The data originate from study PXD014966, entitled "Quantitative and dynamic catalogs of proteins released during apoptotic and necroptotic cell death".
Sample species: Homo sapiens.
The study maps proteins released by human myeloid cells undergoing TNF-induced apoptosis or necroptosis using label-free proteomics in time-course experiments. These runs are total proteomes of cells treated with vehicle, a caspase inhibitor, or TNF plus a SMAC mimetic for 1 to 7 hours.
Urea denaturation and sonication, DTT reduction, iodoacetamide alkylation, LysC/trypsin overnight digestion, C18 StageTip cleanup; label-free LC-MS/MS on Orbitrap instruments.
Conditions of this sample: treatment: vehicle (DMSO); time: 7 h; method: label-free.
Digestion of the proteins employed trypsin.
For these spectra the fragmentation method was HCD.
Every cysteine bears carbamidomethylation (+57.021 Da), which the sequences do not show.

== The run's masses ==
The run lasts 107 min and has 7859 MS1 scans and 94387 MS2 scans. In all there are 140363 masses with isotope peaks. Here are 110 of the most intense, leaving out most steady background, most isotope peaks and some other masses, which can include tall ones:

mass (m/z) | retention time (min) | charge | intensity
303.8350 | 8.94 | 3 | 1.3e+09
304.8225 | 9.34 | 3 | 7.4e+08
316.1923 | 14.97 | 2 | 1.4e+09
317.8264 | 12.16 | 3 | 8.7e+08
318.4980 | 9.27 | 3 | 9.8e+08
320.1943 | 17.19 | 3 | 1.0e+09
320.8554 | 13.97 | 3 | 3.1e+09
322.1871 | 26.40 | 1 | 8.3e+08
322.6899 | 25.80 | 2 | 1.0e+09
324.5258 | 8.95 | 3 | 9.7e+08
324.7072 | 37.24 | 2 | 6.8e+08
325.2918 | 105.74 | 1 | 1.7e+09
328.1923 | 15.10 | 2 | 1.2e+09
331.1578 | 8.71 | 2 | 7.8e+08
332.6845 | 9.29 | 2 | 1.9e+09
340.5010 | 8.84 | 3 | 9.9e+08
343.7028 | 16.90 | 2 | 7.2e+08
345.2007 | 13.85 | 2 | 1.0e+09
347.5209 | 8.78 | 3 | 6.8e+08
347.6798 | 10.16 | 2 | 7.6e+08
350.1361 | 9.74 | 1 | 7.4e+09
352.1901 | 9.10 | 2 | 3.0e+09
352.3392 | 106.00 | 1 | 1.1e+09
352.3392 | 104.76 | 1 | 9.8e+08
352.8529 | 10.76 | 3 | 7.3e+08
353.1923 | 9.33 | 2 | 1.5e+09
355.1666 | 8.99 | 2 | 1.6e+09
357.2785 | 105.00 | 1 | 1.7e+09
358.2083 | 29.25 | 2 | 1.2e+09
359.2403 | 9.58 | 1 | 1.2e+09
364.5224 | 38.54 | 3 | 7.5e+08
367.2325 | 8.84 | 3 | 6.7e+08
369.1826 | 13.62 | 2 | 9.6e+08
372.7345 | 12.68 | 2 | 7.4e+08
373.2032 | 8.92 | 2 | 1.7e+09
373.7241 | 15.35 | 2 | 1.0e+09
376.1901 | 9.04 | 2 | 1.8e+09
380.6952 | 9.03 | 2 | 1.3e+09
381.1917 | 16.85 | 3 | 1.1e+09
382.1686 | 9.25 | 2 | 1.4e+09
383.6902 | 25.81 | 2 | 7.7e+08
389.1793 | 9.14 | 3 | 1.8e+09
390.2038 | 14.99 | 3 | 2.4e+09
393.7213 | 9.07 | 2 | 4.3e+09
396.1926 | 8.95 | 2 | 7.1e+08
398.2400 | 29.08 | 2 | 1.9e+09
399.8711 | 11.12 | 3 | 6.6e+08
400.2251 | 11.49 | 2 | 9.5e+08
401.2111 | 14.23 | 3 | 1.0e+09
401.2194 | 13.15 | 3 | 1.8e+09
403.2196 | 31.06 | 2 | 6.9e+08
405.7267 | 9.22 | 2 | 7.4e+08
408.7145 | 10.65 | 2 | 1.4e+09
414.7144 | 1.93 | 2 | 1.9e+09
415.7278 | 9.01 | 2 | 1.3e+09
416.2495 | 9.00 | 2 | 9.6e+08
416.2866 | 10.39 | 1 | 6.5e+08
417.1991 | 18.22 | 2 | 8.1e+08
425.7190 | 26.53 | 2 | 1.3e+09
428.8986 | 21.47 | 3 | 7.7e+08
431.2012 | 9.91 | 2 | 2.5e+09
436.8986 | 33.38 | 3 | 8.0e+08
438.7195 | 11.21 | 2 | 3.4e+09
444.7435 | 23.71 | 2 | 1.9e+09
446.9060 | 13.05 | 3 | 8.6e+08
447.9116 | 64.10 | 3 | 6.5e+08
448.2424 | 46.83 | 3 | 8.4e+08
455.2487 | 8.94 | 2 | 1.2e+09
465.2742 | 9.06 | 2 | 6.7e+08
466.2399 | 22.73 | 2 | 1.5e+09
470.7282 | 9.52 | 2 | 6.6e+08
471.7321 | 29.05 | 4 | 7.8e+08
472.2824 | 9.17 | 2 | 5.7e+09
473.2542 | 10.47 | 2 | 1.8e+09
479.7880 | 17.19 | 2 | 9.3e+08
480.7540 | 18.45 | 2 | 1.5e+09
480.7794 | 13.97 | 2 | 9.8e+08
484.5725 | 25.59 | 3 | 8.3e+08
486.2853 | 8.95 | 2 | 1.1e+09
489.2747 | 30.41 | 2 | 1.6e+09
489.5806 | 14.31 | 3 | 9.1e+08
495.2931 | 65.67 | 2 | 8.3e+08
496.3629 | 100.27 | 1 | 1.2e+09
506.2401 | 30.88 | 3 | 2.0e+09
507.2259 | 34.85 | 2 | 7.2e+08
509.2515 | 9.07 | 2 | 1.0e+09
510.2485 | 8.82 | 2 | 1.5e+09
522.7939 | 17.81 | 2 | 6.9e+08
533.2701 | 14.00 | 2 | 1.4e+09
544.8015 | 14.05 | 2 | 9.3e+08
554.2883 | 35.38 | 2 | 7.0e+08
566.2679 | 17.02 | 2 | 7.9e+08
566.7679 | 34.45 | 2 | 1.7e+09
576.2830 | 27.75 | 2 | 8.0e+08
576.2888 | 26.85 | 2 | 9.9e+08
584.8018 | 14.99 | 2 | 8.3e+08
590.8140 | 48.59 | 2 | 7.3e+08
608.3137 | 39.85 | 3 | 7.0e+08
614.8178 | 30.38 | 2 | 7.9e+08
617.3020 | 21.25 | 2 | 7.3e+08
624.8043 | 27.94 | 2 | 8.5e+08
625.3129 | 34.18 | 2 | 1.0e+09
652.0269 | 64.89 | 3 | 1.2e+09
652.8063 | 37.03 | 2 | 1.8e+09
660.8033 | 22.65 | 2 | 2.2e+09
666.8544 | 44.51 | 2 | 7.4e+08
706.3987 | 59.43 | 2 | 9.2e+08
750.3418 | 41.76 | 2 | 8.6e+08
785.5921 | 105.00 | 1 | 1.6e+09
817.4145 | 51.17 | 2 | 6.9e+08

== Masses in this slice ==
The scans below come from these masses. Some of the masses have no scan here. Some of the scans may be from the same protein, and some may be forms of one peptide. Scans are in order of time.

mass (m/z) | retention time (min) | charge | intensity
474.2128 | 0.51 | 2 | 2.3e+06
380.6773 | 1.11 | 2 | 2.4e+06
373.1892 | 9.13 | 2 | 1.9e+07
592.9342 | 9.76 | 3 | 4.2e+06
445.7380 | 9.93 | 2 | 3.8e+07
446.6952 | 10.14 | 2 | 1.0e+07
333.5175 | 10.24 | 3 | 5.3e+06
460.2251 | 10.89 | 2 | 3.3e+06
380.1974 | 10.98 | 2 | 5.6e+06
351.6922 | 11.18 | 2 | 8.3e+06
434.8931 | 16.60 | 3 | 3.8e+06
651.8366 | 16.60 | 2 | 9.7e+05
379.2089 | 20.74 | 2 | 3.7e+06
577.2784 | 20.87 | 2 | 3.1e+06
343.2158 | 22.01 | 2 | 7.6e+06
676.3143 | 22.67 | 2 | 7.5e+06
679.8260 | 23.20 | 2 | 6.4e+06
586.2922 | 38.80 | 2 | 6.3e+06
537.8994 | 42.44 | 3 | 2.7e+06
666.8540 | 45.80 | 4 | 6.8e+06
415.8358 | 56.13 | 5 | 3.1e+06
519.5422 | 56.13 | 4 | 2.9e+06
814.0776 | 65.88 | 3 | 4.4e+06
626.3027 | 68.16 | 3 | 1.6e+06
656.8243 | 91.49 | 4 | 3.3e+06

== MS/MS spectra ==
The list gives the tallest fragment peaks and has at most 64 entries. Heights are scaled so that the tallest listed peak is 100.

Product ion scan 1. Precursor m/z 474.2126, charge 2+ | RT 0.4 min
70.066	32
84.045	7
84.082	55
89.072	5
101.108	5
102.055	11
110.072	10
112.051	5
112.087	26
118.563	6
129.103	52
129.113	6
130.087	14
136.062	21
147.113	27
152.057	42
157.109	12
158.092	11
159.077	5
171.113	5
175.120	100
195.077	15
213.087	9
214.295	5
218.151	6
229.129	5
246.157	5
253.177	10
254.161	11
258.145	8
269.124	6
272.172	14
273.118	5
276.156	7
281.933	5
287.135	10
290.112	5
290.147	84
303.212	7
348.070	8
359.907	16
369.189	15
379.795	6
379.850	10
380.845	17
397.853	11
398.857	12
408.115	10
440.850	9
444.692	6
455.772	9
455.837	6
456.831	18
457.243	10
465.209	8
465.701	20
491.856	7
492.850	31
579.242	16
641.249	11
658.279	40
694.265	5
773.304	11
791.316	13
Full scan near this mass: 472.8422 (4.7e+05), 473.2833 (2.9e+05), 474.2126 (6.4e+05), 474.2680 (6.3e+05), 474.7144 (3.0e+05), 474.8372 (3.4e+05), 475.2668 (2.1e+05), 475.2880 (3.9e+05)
Match: RPDSSDDR
P(correct): 99%
From: Zinc finger RNA-binding protein (ZFR, Q96KR1)
Annotation: 70.066 = P immonium, 112.087 = R-NH3 immonium, 129.113 = a1, 157.109 = y1-H2O, 158.092 = y1-NH3, 175.120 = y1, 254.161 = b2, 273.118 = y2-NH3, 290.147 = y2, 369.189 = b3, 465.209 = prec-H2O^2, 465.701 = prec-NH3^2, 579.242 = y5, 641.249 = b6-NH3, 658.279 = b6, 694.265 = y6, 773.304 = b7, 791.316 = y7

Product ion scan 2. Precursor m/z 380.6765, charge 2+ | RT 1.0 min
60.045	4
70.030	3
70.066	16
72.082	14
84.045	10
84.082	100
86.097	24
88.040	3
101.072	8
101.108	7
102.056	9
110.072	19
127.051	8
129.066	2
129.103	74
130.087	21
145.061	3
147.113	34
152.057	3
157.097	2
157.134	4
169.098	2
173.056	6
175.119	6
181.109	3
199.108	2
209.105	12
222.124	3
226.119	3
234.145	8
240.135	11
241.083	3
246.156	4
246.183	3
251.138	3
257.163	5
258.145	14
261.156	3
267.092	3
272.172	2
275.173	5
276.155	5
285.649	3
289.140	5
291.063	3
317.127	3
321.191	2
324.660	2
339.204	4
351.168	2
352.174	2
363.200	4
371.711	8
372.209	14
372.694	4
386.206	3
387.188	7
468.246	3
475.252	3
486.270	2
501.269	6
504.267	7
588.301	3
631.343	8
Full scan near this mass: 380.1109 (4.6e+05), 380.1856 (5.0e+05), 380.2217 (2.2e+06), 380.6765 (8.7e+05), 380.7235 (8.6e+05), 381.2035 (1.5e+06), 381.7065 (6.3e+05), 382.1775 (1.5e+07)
Match: GDSPQEK
P(correct): 90%
From: Transcription factor A, mitochondrial (TFAM, Q00059)
Annotation: 60.045 = S immonium, 70.066 = P immonium, 84.045 = E-H2O immonium, 84.082 = K-NH3 immonium, 88.040 = D immonium, 101.072 = Q immonium, 101.108 = K immonium, 102.056 = E immonium, 129.103 = y1-H2O, 130.087 = y1-NH3, 145.061 = a2, 147.113 = y1, 173.056 = b2, 251.138 = y4^2, 258.145 = y2-H2O, 276.155 = y2, 285.649 = y5-H2O^2, 386.206 = y3-H2O, 387.188 = y3-NH3, 501.269 = y4, 588.301 = y5

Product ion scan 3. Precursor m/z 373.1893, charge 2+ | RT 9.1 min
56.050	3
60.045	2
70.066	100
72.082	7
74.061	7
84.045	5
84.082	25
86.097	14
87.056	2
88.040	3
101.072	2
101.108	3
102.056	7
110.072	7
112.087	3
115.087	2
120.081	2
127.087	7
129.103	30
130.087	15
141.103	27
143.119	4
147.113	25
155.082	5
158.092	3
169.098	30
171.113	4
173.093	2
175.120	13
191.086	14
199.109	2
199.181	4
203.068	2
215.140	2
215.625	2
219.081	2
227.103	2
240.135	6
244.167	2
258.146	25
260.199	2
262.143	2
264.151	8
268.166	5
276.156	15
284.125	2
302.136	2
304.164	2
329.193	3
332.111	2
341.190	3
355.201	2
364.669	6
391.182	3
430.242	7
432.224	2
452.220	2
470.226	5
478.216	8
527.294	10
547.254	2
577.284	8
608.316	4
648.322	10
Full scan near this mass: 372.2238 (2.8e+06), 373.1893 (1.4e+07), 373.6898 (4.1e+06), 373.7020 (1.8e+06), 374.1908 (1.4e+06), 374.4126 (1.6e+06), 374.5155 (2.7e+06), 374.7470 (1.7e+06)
Match: PAVSDEK
P(correct): 99%
From: Proliferation marker protein Ki-67 (MKI67, P46013)
Annotation: 60.045 = S immonium, 70.066 = P immonium, 72.082 = V immonium, 84.045 = E-H2O immonium, 84.082 = K-NH3 immonium, 88.040 = D immonium, 101.108 = K immonium, 102.056 = E immonium, 129.103 = y1-H2O, 130.087 = y1-NH3, 141.103 = a2, 143.119 = internal AV-CO, 147.113 = y1, 169.098 = b2, 171.113 = internal AV, 203.068 = internal SD, 258.146 = y2-H2O, 268.166 = b3, 276.156 = y2, 284.125 = internal VSD-H2O, 302.136 = internal VSD, 332.111 = internal SDE, 355.201 = b4, 391.182 = y3, 452.220 = b5-H2O, 470.226 = b5, 478.216 = y4, 577.284 = y5, 648.322 = y6

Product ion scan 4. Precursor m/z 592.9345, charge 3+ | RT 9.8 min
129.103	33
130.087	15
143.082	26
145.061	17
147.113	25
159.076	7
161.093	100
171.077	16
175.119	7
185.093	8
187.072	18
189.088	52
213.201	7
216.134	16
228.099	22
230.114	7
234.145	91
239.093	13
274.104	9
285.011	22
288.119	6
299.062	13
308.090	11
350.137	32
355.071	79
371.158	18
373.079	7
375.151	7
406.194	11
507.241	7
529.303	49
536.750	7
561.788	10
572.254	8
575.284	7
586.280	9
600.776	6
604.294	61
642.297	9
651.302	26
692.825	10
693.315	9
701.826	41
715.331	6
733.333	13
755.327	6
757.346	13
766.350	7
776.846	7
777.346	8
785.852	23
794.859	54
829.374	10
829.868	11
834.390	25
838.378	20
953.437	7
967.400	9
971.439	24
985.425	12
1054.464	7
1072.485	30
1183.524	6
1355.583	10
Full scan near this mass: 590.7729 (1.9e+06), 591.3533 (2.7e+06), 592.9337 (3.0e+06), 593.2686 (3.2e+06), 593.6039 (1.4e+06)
Match: TSGETTQTHTEPTGDSK
P(correct): 99%
From: Proliferation marker protein Ki-67 (MKI67, P46013)
Annotation: 129.103 = y1-H2O, 130.087 = y1-NH3, 145.061 = internal SG, 147.113 = y1, 159.076 = internal TG, 161.093 = a2, 171.077 = b2-H2O, 187.072 = internal GE, 189.088 = b2, 216.134 = y2-H2O, 228.099 = b3-H2O, 230.114 = internal TQ, 234.145 = y2, 274.104 = internal SGE, 288.119 = internal GET, 371.158 = internal PTGD, 375.151 = b4, 406.194 = y4, 507.241 = y5, 536.750 = y10^2, 586.280 = y6-H2O, 600.776 = y11^2, 604.294 = y6, 642.297 = y12-H2O^2, 651.302 = y12^2, 692.825 = y13-H2O^2, 693.315 = y13-NH3^2, 701.826 = y13^2, 715.331 = y7-H2O, 733.333 = y7, 757.346 = y14-H2O^2, 766.350 = y14^2, 785.852 = y15-H2O^2, 794.859 = y15^2, 829.374 = y16-H2O^2, 829.868 = y16-NH3^2, 834.390 = y8, 838.378 = y16^2, 953.437 = y9-H2O, 971.439 = y9, 1072.485 = y10, 1183.524 = y11-NH3

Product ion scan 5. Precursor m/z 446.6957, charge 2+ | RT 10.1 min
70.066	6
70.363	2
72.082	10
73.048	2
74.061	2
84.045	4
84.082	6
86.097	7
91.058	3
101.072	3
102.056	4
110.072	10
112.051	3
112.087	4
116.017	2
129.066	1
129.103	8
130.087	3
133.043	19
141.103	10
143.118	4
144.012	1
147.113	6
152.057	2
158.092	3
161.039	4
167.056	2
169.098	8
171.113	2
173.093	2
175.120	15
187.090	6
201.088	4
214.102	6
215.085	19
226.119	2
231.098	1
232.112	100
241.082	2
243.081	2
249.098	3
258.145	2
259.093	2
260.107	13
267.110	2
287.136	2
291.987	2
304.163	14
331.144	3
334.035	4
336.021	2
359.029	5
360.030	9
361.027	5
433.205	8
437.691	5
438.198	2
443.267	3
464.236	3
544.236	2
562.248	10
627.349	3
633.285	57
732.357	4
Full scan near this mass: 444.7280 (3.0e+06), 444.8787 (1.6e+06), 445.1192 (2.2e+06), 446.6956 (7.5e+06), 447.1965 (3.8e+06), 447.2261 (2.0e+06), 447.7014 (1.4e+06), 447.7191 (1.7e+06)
Match: CVAEEER
P(correct): 99%
From: Phosphoribosylformylglycinamidine synthase (PFAS, O15067)
Annotation: 72.082 = V immonium, 84.045 = E-H2O immonium, 102.056 = E immonium, 112.087 = R-NH3 immonium, 133.043 = a1, 143.118 = internal VA-CO, 158.092 = y1-NH3, 171.113 = internal VA, 173.093 = internal AE-CO, 175.120 = y1, 201.088 = internal AE, 231.098 = internal EE-CO, 232.112 = a2, 241.082 = internal EE-H2O, 259.093 = internal EE, 260.107 = b2, 287.136 = y2-NH3, 304.163 = y2, 331.144 = b3, 433.205 = y3, 437.691 = prec-H2O^2, 544.236 = y4-H2O, 562.248 = y4, 633.285 = y5, 732.357 = y6

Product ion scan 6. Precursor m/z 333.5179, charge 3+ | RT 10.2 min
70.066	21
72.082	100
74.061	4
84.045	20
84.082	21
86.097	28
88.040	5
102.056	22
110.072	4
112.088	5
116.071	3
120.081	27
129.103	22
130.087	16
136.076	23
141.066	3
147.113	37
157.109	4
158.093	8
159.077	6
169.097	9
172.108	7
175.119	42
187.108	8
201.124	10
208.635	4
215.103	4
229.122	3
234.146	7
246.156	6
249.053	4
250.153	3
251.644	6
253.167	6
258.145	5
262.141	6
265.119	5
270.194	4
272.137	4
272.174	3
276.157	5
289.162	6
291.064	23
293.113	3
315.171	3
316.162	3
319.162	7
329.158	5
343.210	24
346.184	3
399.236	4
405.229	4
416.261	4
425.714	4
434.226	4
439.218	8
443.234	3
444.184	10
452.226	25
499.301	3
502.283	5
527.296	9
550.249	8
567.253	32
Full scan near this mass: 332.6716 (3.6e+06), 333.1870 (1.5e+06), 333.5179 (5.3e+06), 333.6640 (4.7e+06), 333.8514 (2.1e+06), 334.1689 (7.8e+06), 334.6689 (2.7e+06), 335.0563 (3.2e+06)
Match: IREQEPAR
P(correct): 99%
From: Proliferation marker protein Ki-67 (MKI67, P46013)
Annotation: 70.066 = P immonium, 84.045 = E-H2O immonium, 86.097 = L/I immonium, 102.056 = E immonium, 112.088 = R-NH3 immonium, 157.109 = y1-H2O, 158.093 = y1-NH3, 172.108 = y3^2, 175.119 = y1, 246.156 = y2, 253.167 = b2-NH3, 270.194 = b2, 343.210 = y3, 399.236 = b3, 434.226 = y7-H2O^2, 443.234 = y7^2, 499.301 = a4, 527.296 = b4

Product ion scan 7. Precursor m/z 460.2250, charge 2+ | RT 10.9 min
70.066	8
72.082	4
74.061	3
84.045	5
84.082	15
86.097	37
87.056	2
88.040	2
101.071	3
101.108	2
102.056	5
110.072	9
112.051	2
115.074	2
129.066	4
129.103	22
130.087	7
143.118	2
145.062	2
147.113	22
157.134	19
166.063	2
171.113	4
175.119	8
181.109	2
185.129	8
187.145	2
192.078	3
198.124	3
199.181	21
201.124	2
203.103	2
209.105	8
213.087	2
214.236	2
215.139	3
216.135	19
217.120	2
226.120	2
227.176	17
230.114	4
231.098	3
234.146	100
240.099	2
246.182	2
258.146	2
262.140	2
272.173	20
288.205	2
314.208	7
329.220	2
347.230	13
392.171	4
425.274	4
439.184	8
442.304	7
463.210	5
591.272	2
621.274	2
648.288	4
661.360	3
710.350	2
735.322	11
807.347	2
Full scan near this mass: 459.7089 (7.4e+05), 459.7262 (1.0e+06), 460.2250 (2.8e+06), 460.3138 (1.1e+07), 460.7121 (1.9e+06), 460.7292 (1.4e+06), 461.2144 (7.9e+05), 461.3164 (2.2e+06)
Match: ALSGQAGCR
P(correct): 99%
From: Leucine-rich repeat-containing protein 41 (LRRC41, Q15345)
Annotation: 84.045 = Q-NH3 immonium, 86.097 = L/I immonium, 101.071 = Q immonium, 157.134 = a2, 175.119 = y1, 185.129 = b2, 392.171 = y3, 463.210 = y4, 591.272 = y5, 648.288 = y6, 735.322 = y7

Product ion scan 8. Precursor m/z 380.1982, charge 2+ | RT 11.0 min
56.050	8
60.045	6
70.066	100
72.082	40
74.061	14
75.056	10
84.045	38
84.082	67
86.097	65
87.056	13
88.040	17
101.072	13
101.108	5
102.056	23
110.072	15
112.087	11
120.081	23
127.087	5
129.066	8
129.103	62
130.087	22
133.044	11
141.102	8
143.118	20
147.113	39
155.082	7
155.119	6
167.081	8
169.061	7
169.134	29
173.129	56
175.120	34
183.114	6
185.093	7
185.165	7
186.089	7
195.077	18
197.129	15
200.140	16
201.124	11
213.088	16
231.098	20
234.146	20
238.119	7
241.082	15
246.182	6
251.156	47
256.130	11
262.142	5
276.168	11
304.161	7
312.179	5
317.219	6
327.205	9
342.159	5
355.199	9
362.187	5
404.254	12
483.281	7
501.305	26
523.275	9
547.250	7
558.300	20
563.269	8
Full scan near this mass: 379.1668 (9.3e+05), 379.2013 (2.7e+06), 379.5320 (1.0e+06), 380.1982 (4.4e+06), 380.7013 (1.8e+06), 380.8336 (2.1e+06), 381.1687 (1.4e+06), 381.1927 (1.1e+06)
Match: EEPSAVK
P(correct): 98%
From: Proliferation marker protein Ki-67 (MKI67, P46013)
Annotation: 60.045 = S immonium, 70.066 = P immonium, 72.082 = V immonium, 84.045 = E-H2O immonium, 84.082 = K-NH3 immonium, 101.108 = K immonium, 102.056 = a1, 129.103 = y1-H2O, 130.087 = y1-NH3, 147.113 = y1, 231.098 = a2, 238.119 = internal PSA-H2O, 241.082 = b2-H2O, 246.182 = y2, 251.156 = y5^2, 256.130 = internal PSA, 317.219 = y3, 355.199 = internal PSAV, 404.254 = y4, 501.305 = y5

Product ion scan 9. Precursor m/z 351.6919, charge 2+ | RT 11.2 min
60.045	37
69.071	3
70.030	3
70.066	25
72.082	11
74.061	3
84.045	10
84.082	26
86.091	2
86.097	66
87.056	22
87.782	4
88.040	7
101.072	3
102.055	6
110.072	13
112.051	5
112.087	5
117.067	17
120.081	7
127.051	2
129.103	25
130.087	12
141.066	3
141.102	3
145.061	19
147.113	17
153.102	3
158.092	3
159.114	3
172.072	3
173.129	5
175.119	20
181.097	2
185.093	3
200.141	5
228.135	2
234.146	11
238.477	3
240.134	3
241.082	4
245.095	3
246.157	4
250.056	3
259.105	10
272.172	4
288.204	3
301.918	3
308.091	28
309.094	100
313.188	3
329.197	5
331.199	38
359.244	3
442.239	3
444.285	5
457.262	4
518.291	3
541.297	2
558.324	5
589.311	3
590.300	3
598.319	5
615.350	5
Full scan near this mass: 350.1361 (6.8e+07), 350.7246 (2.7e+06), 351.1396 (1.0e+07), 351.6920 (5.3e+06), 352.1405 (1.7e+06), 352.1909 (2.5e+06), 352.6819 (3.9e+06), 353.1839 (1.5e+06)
Match: SGNLPSK
P(correct): 99%
From: Proliferation marker protein Ki-67 (MKI67, P46013)
Annotation: 60.045 = a1, 70.066 = P immonium, 84.082 = K-NH3 immonium, 86.097 = L/I immonium, 87.056 = N immonium, 117.067 = a2, 127.051 = b2-H2O, 129.103 = y1-H2O, 130.087 = y1-NH3, 145.061 = b2, 147.113 = y1, 172.072 = internal GN, 185.093 = internal PS, 200.141 = internal NL-CO, 228.135 = internal NL, 234.146 = y2, 259.105 = b3, 313.188 = y3-H2O, 331.199 = y3, 444.285 = y4, 541.297 = y5-NH3, 558.324 = y5, 598.319 = y6-NH3, 615.350 = y6

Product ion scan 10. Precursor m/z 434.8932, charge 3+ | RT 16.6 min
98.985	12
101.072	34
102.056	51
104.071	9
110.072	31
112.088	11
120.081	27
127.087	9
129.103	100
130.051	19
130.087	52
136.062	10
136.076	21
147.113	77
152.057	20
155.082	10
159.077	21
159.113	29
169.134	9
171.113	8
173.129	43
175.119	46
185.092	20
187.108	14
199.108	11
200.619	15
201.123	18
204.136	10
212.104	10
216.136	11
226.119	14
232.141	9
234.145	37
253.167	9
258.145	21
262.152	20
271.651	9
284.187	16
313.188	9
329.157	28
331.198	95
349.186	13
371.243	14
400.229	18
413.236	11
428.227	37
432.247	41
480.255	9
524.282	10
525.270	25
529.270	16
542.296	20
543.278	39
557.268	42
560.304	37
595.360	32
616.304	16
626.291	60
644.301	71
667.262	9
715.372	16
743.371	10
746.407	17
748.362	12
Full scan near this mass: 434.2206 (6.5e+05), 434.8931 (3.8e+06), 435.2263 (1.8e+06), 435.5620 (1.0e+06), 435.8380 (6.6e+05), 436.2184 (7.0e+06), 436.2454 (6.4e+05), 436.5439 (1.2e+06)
Match: GRDVESVQTPSK
P(correct): 99%
From: Proliferation marker protein Ki-67 (MKI67, P46013)
Annotation: 101.072 = Q immonium, 102.056 = E immonium, 112.088 = R-NH3 immonium, 129.103 = y1-H2O, 130.087 = y1-NH3, 147.113 = y1, 159.113 = internal SV-CO, 171.113 = internal TP-CO, 185.092 = internal PS, 187.108 = internal SV, 199.108 = internal TP, 216.136 = y2-H2O, 234.145 = y2, 271.651 = y5-H2O^2, 313.188 = y3-H2O, 329.157 = b3, 331.198 = y3, 400.229 = a4, 428.227 = b4, 432.247 = y4, 529.270 = a5, 542.296 = y5-H2O, 543.278 = y5-NH3, 557.268 = b5, 560.304 = y5, 616.304 = a6, 626.291 = b6-H2O, 644.301 = b6, 715.372 = a7, 743.371 = b7, 746.407 = y7

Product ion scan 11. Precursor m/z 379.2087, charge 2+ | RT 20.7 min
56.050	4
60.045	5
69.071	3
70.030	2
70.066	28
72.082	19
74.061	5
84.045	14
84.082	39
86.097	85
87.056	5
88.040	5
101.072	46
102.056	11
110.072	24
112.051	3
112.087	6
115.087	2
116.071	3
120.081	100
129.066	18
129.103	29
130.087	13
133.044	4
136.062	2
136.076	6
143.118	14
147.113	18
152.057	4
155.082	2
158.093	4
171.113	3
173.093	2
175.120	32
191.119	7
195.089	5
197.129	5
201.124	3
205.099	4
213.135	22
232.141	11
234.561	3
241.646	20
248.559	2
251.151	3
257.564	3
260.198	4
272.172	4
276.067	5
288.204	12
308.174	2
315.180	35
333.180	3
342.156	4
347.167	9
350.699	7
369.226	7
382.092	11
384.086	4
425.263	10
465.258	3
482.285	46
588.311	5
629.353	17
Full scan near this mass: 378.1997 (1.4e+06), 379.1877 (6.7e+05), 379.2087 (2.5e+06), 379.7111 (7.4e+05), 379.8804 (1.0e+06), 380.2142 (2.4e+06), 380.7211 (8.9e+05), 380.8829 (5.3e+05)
Match: GAFGHLR
P(correct): 99%
From: Leucine-rich repeat-containing protein 41 (LRRC41, Q15345)
Annotation: 86.097 = L/I immonium, 101.072 = a2, 110.072 = H immonium, 112.087 = R-NH3 immonium, 120.081 = F immonium, 129.066 = b2, 158.093 = y1-NH3, 175.120 = y1, 195.089 = internal GH, 205.099 = internal FG, 241.646 = y4^2, 251.151 = internal HL, 288.204 = y2, 308.174 = internal GHL, 315.180 = y5^2, 342.156 = internal FGH, 350.699 = y6^2, 425.263 = y3, 465.258 = y4-NH3, 482.285 = y4, 629.353 = y5

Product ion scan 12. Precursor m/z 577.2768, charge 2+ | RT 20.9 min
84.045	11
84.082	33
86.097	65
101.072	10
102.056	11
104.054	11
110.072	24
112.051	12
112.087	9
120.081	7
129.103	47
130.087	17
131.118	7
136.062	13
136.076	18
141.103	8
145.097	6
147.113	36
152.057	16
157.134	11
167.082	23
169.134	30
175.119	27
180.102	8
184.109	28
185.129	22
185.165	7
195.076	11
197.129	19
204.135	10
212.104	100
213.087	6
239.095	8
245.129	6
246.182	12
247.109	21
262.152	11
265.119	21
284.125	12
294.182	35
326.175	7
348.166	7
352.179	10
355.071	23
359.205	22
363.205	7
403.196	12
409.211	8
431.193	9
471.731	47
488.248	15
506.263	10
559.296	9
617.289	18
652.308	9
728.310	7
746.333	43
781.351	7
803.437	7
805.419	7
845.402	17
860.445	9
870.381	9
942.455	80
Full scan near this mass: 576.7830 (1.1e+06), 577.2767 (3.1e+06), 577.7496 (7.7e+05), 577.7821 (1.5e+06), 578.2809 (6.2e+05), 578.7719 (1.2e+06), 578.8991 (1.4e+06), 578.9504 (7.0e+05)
Match: PNPVEEEPSR
P(correct): 99%
From: Proliferation marker protein Ki-67 (MKI67, P46013)
Annotation: 84.045 = E-H2O immonium, 102.056 = E immonium, 112.087 = R-NH3 immonium, 175.119 = y1, 184.109 = a2, 195.076 = b2-NH3, 212.104 = b2, 262.152 = y2, 326.175 = internal PVE, 359.205 = y3, 471.731 = y8^2, 488.248 = y4, 617.289 = y5, 746.333 = y6, 845.402 = y7, 942.455 = y8

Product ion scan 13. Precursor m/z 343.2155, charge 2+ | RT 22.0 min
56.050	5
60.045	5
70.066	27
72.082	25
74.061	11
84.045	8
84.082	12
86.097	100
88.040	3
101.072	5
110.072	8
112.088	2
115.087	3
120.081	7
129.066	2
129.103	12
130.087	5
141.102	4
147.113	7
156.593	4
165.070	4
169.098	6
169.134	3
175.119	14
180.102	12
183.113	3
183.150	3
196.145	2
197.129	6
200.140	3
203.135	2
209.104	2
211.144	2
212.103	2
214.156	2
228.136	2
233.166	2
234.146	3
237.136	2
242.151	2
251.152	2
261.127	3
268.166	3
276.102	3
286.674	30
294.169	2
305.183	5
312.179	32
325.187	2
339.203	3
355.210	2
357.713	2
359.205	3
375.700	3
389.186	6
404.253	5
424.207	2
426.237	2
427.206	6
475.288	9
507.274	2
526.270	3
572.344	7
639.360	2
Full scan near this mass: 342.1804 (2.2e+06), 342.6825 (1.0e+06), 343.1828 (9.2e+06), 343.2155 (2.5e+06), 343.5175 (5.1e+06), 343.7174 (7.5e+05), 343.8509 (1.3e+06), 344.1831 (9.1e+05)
Match: LPAVASK
P(correct): 98%
From: Phosphoribosylformylglycinamidine synthase (PFAS, O15067)
Annotation: 60.045 = S immonium, 70.066 = P immonium, 72.082 = V immonium, 84.082 = K-NH3 immonium, 86.097 = L/I immonium, 129.103 = y1-H2O, 130.087 = y1-NH3, 141.102 = internal PA-CO, 147.113 = y1, 169.098 = internal PA, 183.150 = a2, 211.144 = b2, 234.146 = y2, 242.151 = internal AVA, 268.166 = internal PAV, 286.674 = y6^2, 305.183 = y3, 339.203 = internal PAVA, 404.253 = y4, 426.237 = internal PAVAS, 475.288 = y5, 572.344 = y6

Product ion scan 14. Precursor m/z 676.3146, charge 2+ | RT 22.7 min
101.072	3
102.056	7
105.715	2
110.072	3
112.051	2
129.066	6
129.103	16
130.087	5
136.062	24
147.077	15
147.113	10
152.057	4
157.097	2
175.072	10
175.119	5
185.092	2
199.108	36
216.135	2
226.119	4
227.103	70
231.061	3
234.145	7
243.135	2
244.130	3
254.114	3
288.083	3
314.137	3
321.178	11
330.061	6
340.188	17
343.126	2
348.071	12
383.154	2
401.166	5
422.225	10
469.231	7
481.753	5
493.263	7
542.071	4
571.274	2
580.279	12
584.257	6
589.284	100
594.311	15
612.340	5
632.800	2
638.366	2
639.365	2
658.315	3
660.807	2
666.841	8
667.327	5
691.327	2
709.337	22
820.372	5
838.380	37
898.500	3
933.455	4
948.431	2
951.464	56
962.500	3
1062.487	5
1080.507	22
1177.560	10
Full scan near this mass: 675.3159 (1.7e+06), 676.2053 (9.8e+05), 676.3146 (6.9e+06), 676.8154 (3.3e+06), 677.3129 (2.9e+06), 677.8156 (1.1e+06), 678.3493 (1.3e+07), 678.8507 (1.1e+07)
Match: SSPELEDTATSSK
P(correct): 99%
From: Proliferation marker protein Ki-67 (MKI67, P46013)
Annotation: 102.056 = E immonium, 129.103 = y1-H2O, 130.087 = y1-NH3, 147.077 = a2, 147.113 = y1, 157.097 = internal SP-CO, 175.072 = b2, 185.092 = internal SP, 199.108 = internal PE-CO, 216.135 = y2-H2O, 227.103 = internal PE, 234.145 = y2, 243.135 = internal EL, 244.130 = a3, 254.114 = b3-H2O, 314.137 = internal SPE, 321.178 = y3, 340.188 = internal PEL, 383.154 = b4-H2O, 401.166 = b4, 422.225 = y4, 469.231 = internal PELE, 493.263 = y5, 580.279 = y11-H2O^2, 584.257 = internal PELED, 589.284 = y11^2, 594.311 = y6, 632.800 = y12^2, 691.327 = y7-H2O, 709.337 = y7, 820.372 = y8-H2O, 838.380 = y8, 933.455 = y9-H2O, 951.464 = y9, 1062.487 = y10-H2O, 1080.507 = y10, 1177.560 = y11

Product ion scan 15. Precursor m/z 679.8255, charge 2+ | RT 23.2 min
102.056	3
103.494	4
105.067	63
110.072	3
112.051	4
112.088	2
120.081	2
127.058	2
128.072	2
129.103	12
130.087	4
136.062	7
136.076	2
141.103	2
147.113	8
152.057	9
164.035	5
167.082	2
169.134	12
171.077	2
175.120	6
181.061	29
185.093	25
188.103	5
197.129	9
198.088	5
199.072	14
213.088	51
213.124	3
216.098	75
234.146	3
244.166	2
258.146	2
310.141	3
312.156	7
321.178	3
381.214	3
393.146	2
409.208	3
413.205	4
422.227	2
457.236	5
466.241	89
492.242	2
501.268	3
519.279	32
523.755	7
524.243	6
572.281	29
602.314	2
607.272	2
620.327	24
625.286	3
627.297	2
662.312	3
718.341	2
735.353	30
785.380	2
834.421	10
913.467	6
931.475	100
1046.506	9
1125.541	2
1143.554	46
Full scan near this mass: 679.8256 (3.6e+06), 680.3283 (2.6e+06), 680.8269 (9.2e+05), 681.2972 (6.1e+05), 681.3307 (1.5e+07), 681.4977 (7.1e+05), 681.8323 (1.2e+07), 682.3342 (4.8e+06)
Match: SQPDPVDTPTSSK
P(correct): 99%
From: Proliferation marker protein Ki-67 (MKI67, P46013)
Annotation: 129.103 = y1-H2O, 130.087 = y1-NH3, 147.113 = y1, 169.134 = internal PV-CO, 185.093 = internal PD-CO, 188.103 = a2, 197.129 = internal PV, 198.088 = b2-H2O, 199.072 = b2-NH3, 213.088 = internal PD, 216.098 = b2, 234.146 = y2, 310.141 = internal PDP, 312.156 = internal DPV, 321.178 = y3, 409.208 = internal PDPV, 413.205 = internal PVDT, 422.227 = y4, 457.236 = y9-H2O^2, 466.241 = y9^2, 501.268 = y5-H2O, 519.279 = y5, 523.755 = y10^2, 572.281 = y11^2, 602.314 = y6-H2O, 607.272 = b6-NH3, 620.327 = y6, 625.286 = internal PDPVDT, 735.353 = y7, 834.421 = y8, 913.467 = y9-H2O, 931.475 = y9, 1046.506 = y10, 1125.541 = y11-H2O, 1143.554 = y11

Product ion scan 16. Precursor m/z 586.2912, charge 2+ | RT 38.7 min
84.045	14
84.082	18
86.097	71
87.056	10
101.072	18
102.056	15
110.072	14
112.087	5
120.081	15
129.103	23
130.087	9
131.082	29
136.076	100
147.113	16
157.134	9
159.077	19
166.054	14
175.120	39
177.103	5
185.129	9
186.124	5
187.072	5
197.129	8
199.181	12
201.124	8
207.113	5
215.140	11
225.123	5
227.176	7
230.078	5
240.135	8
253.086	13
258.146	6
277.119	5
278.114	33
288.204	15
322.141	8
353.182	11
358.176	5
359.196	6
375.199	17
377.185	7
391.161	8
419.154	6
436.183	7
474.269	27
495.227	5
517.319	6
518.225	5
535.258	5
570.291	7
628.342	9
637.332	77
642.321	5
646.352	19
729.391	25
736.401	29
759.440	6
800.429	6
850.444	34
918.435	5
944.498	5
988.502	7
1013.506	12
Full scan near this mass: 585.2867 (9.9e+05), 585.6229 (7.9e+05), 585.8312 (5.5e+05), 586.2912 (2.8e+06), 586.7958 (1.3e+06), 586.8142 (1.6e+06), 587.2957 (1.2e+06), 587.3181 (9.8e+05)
Match: SAYNVYVAER
P(correct): 99%
From: Transcription factor A, mitochondrial (TFAM, Q00059)
Annotation: 84.045 = E-H2O immonium, 87.056 = N immonium, 102.056 = E immonium, 112.087 = R-NH3 immonium, 131.082 = a2, 136.076 = Y immonium, 159.077 = b2, 175.120 = y1, 278.114 = internal YN, 322.141 = b3, 358.176 = y3-NH3, 375.199 = y3, 377.185 = internal YNV, 419.154 = b4-NH3, 436.183 = b4, 474.269 = y4, 518.225 = b5-NH3, 535.258 = b5, 637.332 = y5, 736.401 = y6, 850.444 = y7, 1013.506 = y8

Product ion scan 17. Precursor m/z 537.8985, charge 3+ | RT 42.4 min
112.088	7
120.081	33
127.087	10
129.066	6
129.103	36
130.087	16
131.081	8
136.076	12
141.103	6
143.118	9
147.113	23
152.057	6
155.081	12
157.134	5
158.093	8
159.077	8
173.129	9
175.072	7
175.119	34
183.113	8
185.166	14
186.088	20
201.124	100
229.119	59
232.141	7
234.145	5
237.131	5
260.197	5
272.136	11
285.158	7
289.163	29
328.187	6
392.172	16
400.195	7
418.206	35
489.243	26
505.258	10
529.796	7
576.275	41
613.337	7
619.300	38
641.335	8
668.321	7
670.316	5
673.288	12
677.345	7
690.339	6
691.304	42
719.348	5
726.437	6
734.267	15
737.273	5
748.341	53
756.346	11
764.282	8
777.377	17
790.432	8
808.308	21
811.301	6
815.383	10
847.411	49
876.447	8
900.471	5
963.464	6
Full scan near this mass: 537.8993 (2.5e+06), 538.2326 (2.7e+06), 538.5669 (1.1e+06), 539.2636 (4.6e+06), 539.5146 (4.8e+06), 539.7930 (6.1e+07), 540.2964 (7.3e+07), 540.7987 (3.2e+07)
Match: VLGTSPEAIDSAENR, carrying an iron(III) ion in place of three protons (+52.911 Da) at an undetermined site
P(correct): 90%
From: Multifunctional protein CAD (CAD, P27708)
Annotation: 112.088 = R-NH3 immonium, 158.093 = y1-NH3, 175.119 = y1, 185.166 = a2, 272.136 = y2-NH3, 289.163 = y2, 400.195 = y3-H2O, 418.206 = y3, 489.243 = y4, 576.275 = y5, 673.288 = y6-H2O, 691.304 = y6, 737.273 = b7, 808.308 = b8

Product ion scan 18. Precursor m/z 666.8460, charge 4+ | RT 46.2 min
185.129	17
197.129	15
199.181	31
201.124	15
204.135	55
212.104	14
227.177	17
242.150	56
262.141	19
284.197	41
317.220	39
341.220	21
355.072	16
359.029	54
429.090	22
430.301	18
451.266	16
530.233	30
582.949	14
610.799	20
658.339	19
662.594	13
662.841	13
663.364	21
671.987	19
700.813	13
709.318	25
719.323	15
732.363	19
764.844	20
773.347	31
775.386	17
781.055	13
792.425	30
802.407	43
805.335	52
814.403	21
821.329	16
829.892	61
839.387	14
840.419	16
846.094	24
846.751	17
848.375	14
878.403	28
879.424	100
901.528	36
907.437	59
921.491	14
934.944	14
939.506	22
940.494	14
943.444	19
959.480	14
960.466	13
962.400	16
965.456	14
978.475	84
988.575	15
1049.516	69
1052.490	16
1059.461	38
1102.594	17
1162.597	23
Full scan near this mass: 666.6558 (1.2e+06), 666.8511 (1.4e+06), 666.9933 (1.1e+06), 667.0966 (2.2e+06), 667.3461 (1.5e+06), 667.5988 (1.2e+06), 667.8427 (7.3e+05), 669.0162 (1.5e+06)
Match: KPVGEVHSQFSTGHANSPCTIIIGK
P(correct): 90%
From: Proliferation marker protein Ki-67 (MKI67, P46013)
Annotation: 204.135 = y2, 284.197 = internal IIG, 317.220 = y3, 430.301 = y4, 451.266 = y8^2, 662.594 = prec-NH3^4, 662.841 = prec-NH3^4 13C, 846.094 = y24^3, 901.528 = y8, 959.480 = y18^2, 1052.490 = b20-H2O^2, 1102.594 = y10

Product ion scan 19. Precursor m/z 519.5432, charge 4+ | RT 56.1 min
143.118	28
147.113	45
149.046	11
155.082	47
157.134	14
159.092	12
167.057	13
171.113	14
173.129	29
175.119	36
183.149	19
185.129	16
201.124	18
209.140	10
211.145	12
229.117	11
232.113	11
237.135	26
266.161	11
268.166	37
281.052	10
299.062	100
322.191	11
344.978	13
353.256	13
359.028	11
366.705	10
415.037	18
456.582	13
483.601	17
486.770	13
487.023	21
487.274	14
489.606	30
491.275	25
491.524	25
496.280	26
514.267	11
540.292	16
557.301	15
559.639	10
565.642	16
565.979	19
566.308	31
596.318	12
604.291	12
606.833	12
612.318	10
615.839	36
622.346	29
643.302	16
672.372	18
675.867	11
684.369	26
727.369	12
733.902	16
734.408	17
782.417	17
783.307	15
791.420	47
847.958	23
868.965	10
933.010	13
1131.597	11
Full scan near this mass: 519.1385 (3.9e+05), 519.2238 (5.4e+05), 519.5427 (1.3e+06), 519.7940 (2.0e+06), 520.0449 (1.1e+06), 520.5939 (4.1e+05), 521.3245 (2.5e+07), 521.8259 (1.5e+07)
Match: LPGLIDVHVHLREPGGTHK
P(correct): 99%
From: Multifunctional protein CAD (CAD, P27708)
Annotation: 147.113 = y1, 183.149 = a2, 211.145 = b2, 266.161 = y2-H2O, 268.166 = b3, 456.582 = y12^3, 489.606 = y13^3, 491.275 = y18^4, 491.524 = y18^4 13C, 496.280 = internal PGLID, 557.301 = y10-H2O^2, 565.642 = y15^3, 565.979 = y15^3 13C, 566.308 = y10^2, 596.318 = y6, 606.833 = y11-H2O^2, 615.839 = y11^2, 622.346 = y17^3, 684.369 = y12^2, 733.902 = y13^2, 734.408 = y13^2 13C, 782.417 = y14-H2O^2, 791.420 = y14^2, 847.958 = y15^2, 933.010 = y17^2, 1131.597 = y10

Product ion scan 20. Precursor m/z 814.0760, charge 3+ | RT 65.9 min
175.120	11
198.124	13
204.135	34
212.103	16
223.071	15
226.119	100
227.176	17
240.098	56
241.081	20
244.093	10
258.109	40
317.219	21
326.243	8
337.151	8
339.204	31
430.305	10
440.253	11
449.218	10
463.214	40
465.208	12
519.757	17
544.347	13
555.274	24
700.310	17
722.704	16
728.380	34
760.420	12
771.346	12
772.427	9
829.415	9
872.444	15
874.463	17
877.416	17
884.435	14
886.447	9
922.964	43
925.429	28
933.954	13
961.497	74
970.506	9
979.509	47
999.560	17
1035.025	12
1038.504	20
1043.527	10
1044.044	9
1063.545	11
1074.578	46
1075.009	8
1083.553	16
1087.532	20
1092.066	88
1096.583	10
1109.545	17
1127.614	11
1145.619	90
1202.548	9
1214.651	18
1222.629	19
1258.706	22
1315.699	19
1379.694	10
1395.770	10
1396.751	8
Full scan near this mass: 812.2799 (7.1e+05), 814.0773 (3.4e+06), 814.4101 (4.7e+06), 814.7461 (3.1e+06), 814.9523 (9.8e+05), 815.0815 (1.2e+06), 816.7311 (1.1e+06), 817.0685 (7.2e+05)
Match: EQPQLTSTCHIAISNSENLLGK
P(correct): 99%
From: Proliferation marker protein Ki-67 (MKI67, P46013)
Annotation: 198.124 = internal QP-CO, 204.135 = y2, 226.119 = internal QP, 227.176 = internal LL, 240.098 = b2-H2O, 241.081 = b2-NH3, 244.093 = internal EN, 258.109 = b2, 317.219 = y3, 337.151 = b3-H2O, 339.204 = internal PQL, 430.305 = y4, 440.253 = internal PQLT, 465.208 = b4-H2O, 544.347 = y5, 728.380 = y20^3, 760.420 = y7, 872.444 = y16^2, 874.463 = y8, 922.964 = y17^2, 961.497 = y9, 970.506 = y18-H2O^2, 979.509 = y18^2, 1035.025 = y19-NH3^2, 1043.527 = y19^2, 1074.578 = y10, 1083.553 = y20-NH3^2, 1092.066 = y20^2, 1127.614 = y11-H2O, 1145.619 = y11, 1258.706 = y12, 1395.770 = y13

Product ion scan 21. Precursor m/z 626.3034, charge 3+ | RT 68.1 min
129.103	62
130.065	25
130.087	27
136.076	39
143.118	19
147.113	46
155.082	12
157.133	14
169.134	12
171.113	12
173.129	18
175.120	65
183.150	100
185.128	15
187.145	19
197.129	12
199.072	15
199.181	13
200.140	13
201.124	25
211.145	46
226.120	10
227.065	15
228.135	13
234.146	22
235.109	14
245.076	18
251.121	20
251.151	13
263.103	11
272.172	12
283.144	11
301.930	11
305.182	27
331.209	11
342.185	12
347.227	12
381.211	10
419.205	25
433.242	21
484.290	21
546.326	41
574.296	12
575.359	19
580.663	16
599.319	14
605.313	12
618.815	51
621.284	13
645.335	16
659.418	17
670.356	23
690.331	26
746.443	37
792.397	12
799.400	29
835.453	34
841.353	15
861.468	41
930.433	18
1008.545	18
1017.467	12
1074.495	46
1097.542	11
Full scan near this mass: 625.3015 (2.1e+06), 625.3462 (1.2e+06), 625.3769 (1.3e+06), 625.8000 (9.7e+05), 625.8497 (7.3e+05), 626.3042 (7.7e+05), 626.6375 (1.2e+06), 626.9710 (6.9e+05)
Match: PIMFSGGIGSMEADHISK
P(correct): 99%
From: Phosphoribosylformylglycinamidine synthase (PFAS, O15067)
Annotation: 129.103 = y1-H2O, 130.087 = y1-NH3, 147.113 = y1, 183.150 = a2, 211.145 = b2, 228.135 = internal GGI, 234.146 = y2, 342.185 = b3, 347.227 = y3, 484.290 = y4, 599.319 = y5, 670.356 = y6, 690.331 = b7, 799.400 = y7, 930.433 = y8, 1017.467 = y9, 1074.495 = y10

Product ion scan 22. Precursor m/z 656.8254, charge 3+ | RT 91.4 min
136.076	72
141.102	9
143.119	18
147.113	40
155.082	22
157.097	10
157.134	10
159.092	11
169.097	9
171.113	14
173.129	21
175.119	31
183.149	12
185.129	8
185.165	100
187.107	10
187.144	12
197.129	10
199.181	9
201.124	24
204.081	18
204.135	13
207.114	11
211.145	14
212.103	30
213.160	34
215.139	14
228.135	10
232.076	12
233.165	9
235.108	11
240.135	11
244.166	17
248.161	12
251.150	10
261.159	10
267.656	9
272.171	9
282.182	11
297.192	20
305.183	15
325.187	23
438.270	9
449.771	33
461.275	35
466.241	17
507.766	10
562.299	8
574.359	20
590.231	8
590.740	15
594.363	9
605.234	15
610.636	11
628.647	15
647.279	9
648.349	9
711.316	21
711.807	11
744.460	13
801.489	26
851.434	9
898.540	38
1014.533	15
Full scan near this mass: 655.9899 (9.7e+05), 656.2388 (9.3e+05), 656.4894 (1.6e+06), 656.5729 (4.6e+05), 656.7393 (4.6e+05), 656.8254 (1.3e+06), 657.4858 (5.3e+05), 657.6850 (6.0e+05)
Match: none found

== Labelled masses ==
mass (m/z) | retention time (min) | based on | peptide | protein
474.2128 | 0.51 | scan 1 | RPDSSDDR | ZFR
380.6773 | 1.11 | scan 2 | GDSPQEK | TFAM
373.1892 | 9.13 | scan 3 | PAVSDEK | MKI67
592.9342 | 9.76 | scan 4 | TSGETTQTHTEPTGDSK | MKI67
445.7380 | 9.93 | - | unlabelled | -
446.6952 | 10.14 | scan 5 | CVAEEER | PFAS
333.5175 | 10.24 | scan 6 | IREQEPAR | MKI67
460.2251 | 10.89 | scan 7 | ALSGQAGCR | LRRC41
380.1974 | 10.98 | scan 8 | EEPSAVK | MKI67
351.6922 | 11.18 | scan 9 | SGNLPSK | MKI67
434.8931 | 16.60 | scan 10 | GRDVESVQTPSK | MKI67
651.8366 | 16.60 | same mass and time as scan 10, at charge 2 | GRDVESVQTPSK | MKI67
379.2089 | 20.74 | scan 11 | GAFGHLR | LRRC41
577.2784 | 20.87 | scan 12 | PNPVEEEPSR | MKI67
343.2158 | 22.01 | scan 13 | LPAVASK | PFAS
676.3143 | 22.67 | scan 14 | SSPELEDTATSSK | MKI67
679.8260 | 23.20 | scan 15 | SQPDPVDTPTSSK | MKI67
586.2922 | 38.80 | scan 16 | SAYNVYVAER | TFAM
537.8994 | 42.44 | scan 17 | VLGTSPEAIDSAENR + an iron(III) ion in place of three protons (+52.911 Da) (site open) | CAD
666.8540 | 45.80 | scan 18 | KPVGEVHSQFSTGHANSPCTIIIGK | MKI67
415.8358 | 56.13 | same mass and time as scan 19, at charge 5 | LPGLIDVHVHLREPGGTHK | CAD
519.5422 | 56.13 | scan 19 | LPGLIDVHVHLREPGGTHK | CAD
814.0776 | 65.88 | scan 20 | EQPQLTSTCHIAISNSENLLGK | MKI67
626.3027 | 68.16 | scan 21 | PIMFSGGIGSMEADHISK | PFAS
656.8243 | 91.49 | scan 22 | unlabelled | -

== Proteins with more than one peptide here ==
- Scans 2 and 16: 2 peptides of Transcription factor A, mitochondrial (TFAM, Q00059). These scans cover residues 160-169 and 175-181 of its 246 residues.
- Scans 3, 4, 6, 8, 9, 10, 12, 14, 15, 18 and 20: 11 peptides of Proliferation marker protein Ki-67 (MKI67, P46013). These scans cover residues 115-122, 320-331, 621-627, 697-721, 765-786, 1496-1508, 2392-2398, 2504-2520, 2654-2663, 2735-2741 and 2827-2839 of its 3256 residues.
- Scans 5, 13 and 21: 3 peptides of Phosphoribosylformylglycinamidine synthase (PFAS, O15067). These scans cover residues 423-440, 671-677 and 1027-1033 of its 1338 residues.
- Scans 7 and 11: 2 peptides of Leucine-rich repeat-containing protein 41 (LRRC41, Q15345). These scans cover residues 513-521 and 762-768 of its 812 residues.
- Scans 17 and 19: 2 peptides of Multifunctional protein CAD (CAD, P27708). These scans cover residues 1034-1048 and 1464-1482 of its 2225 residues.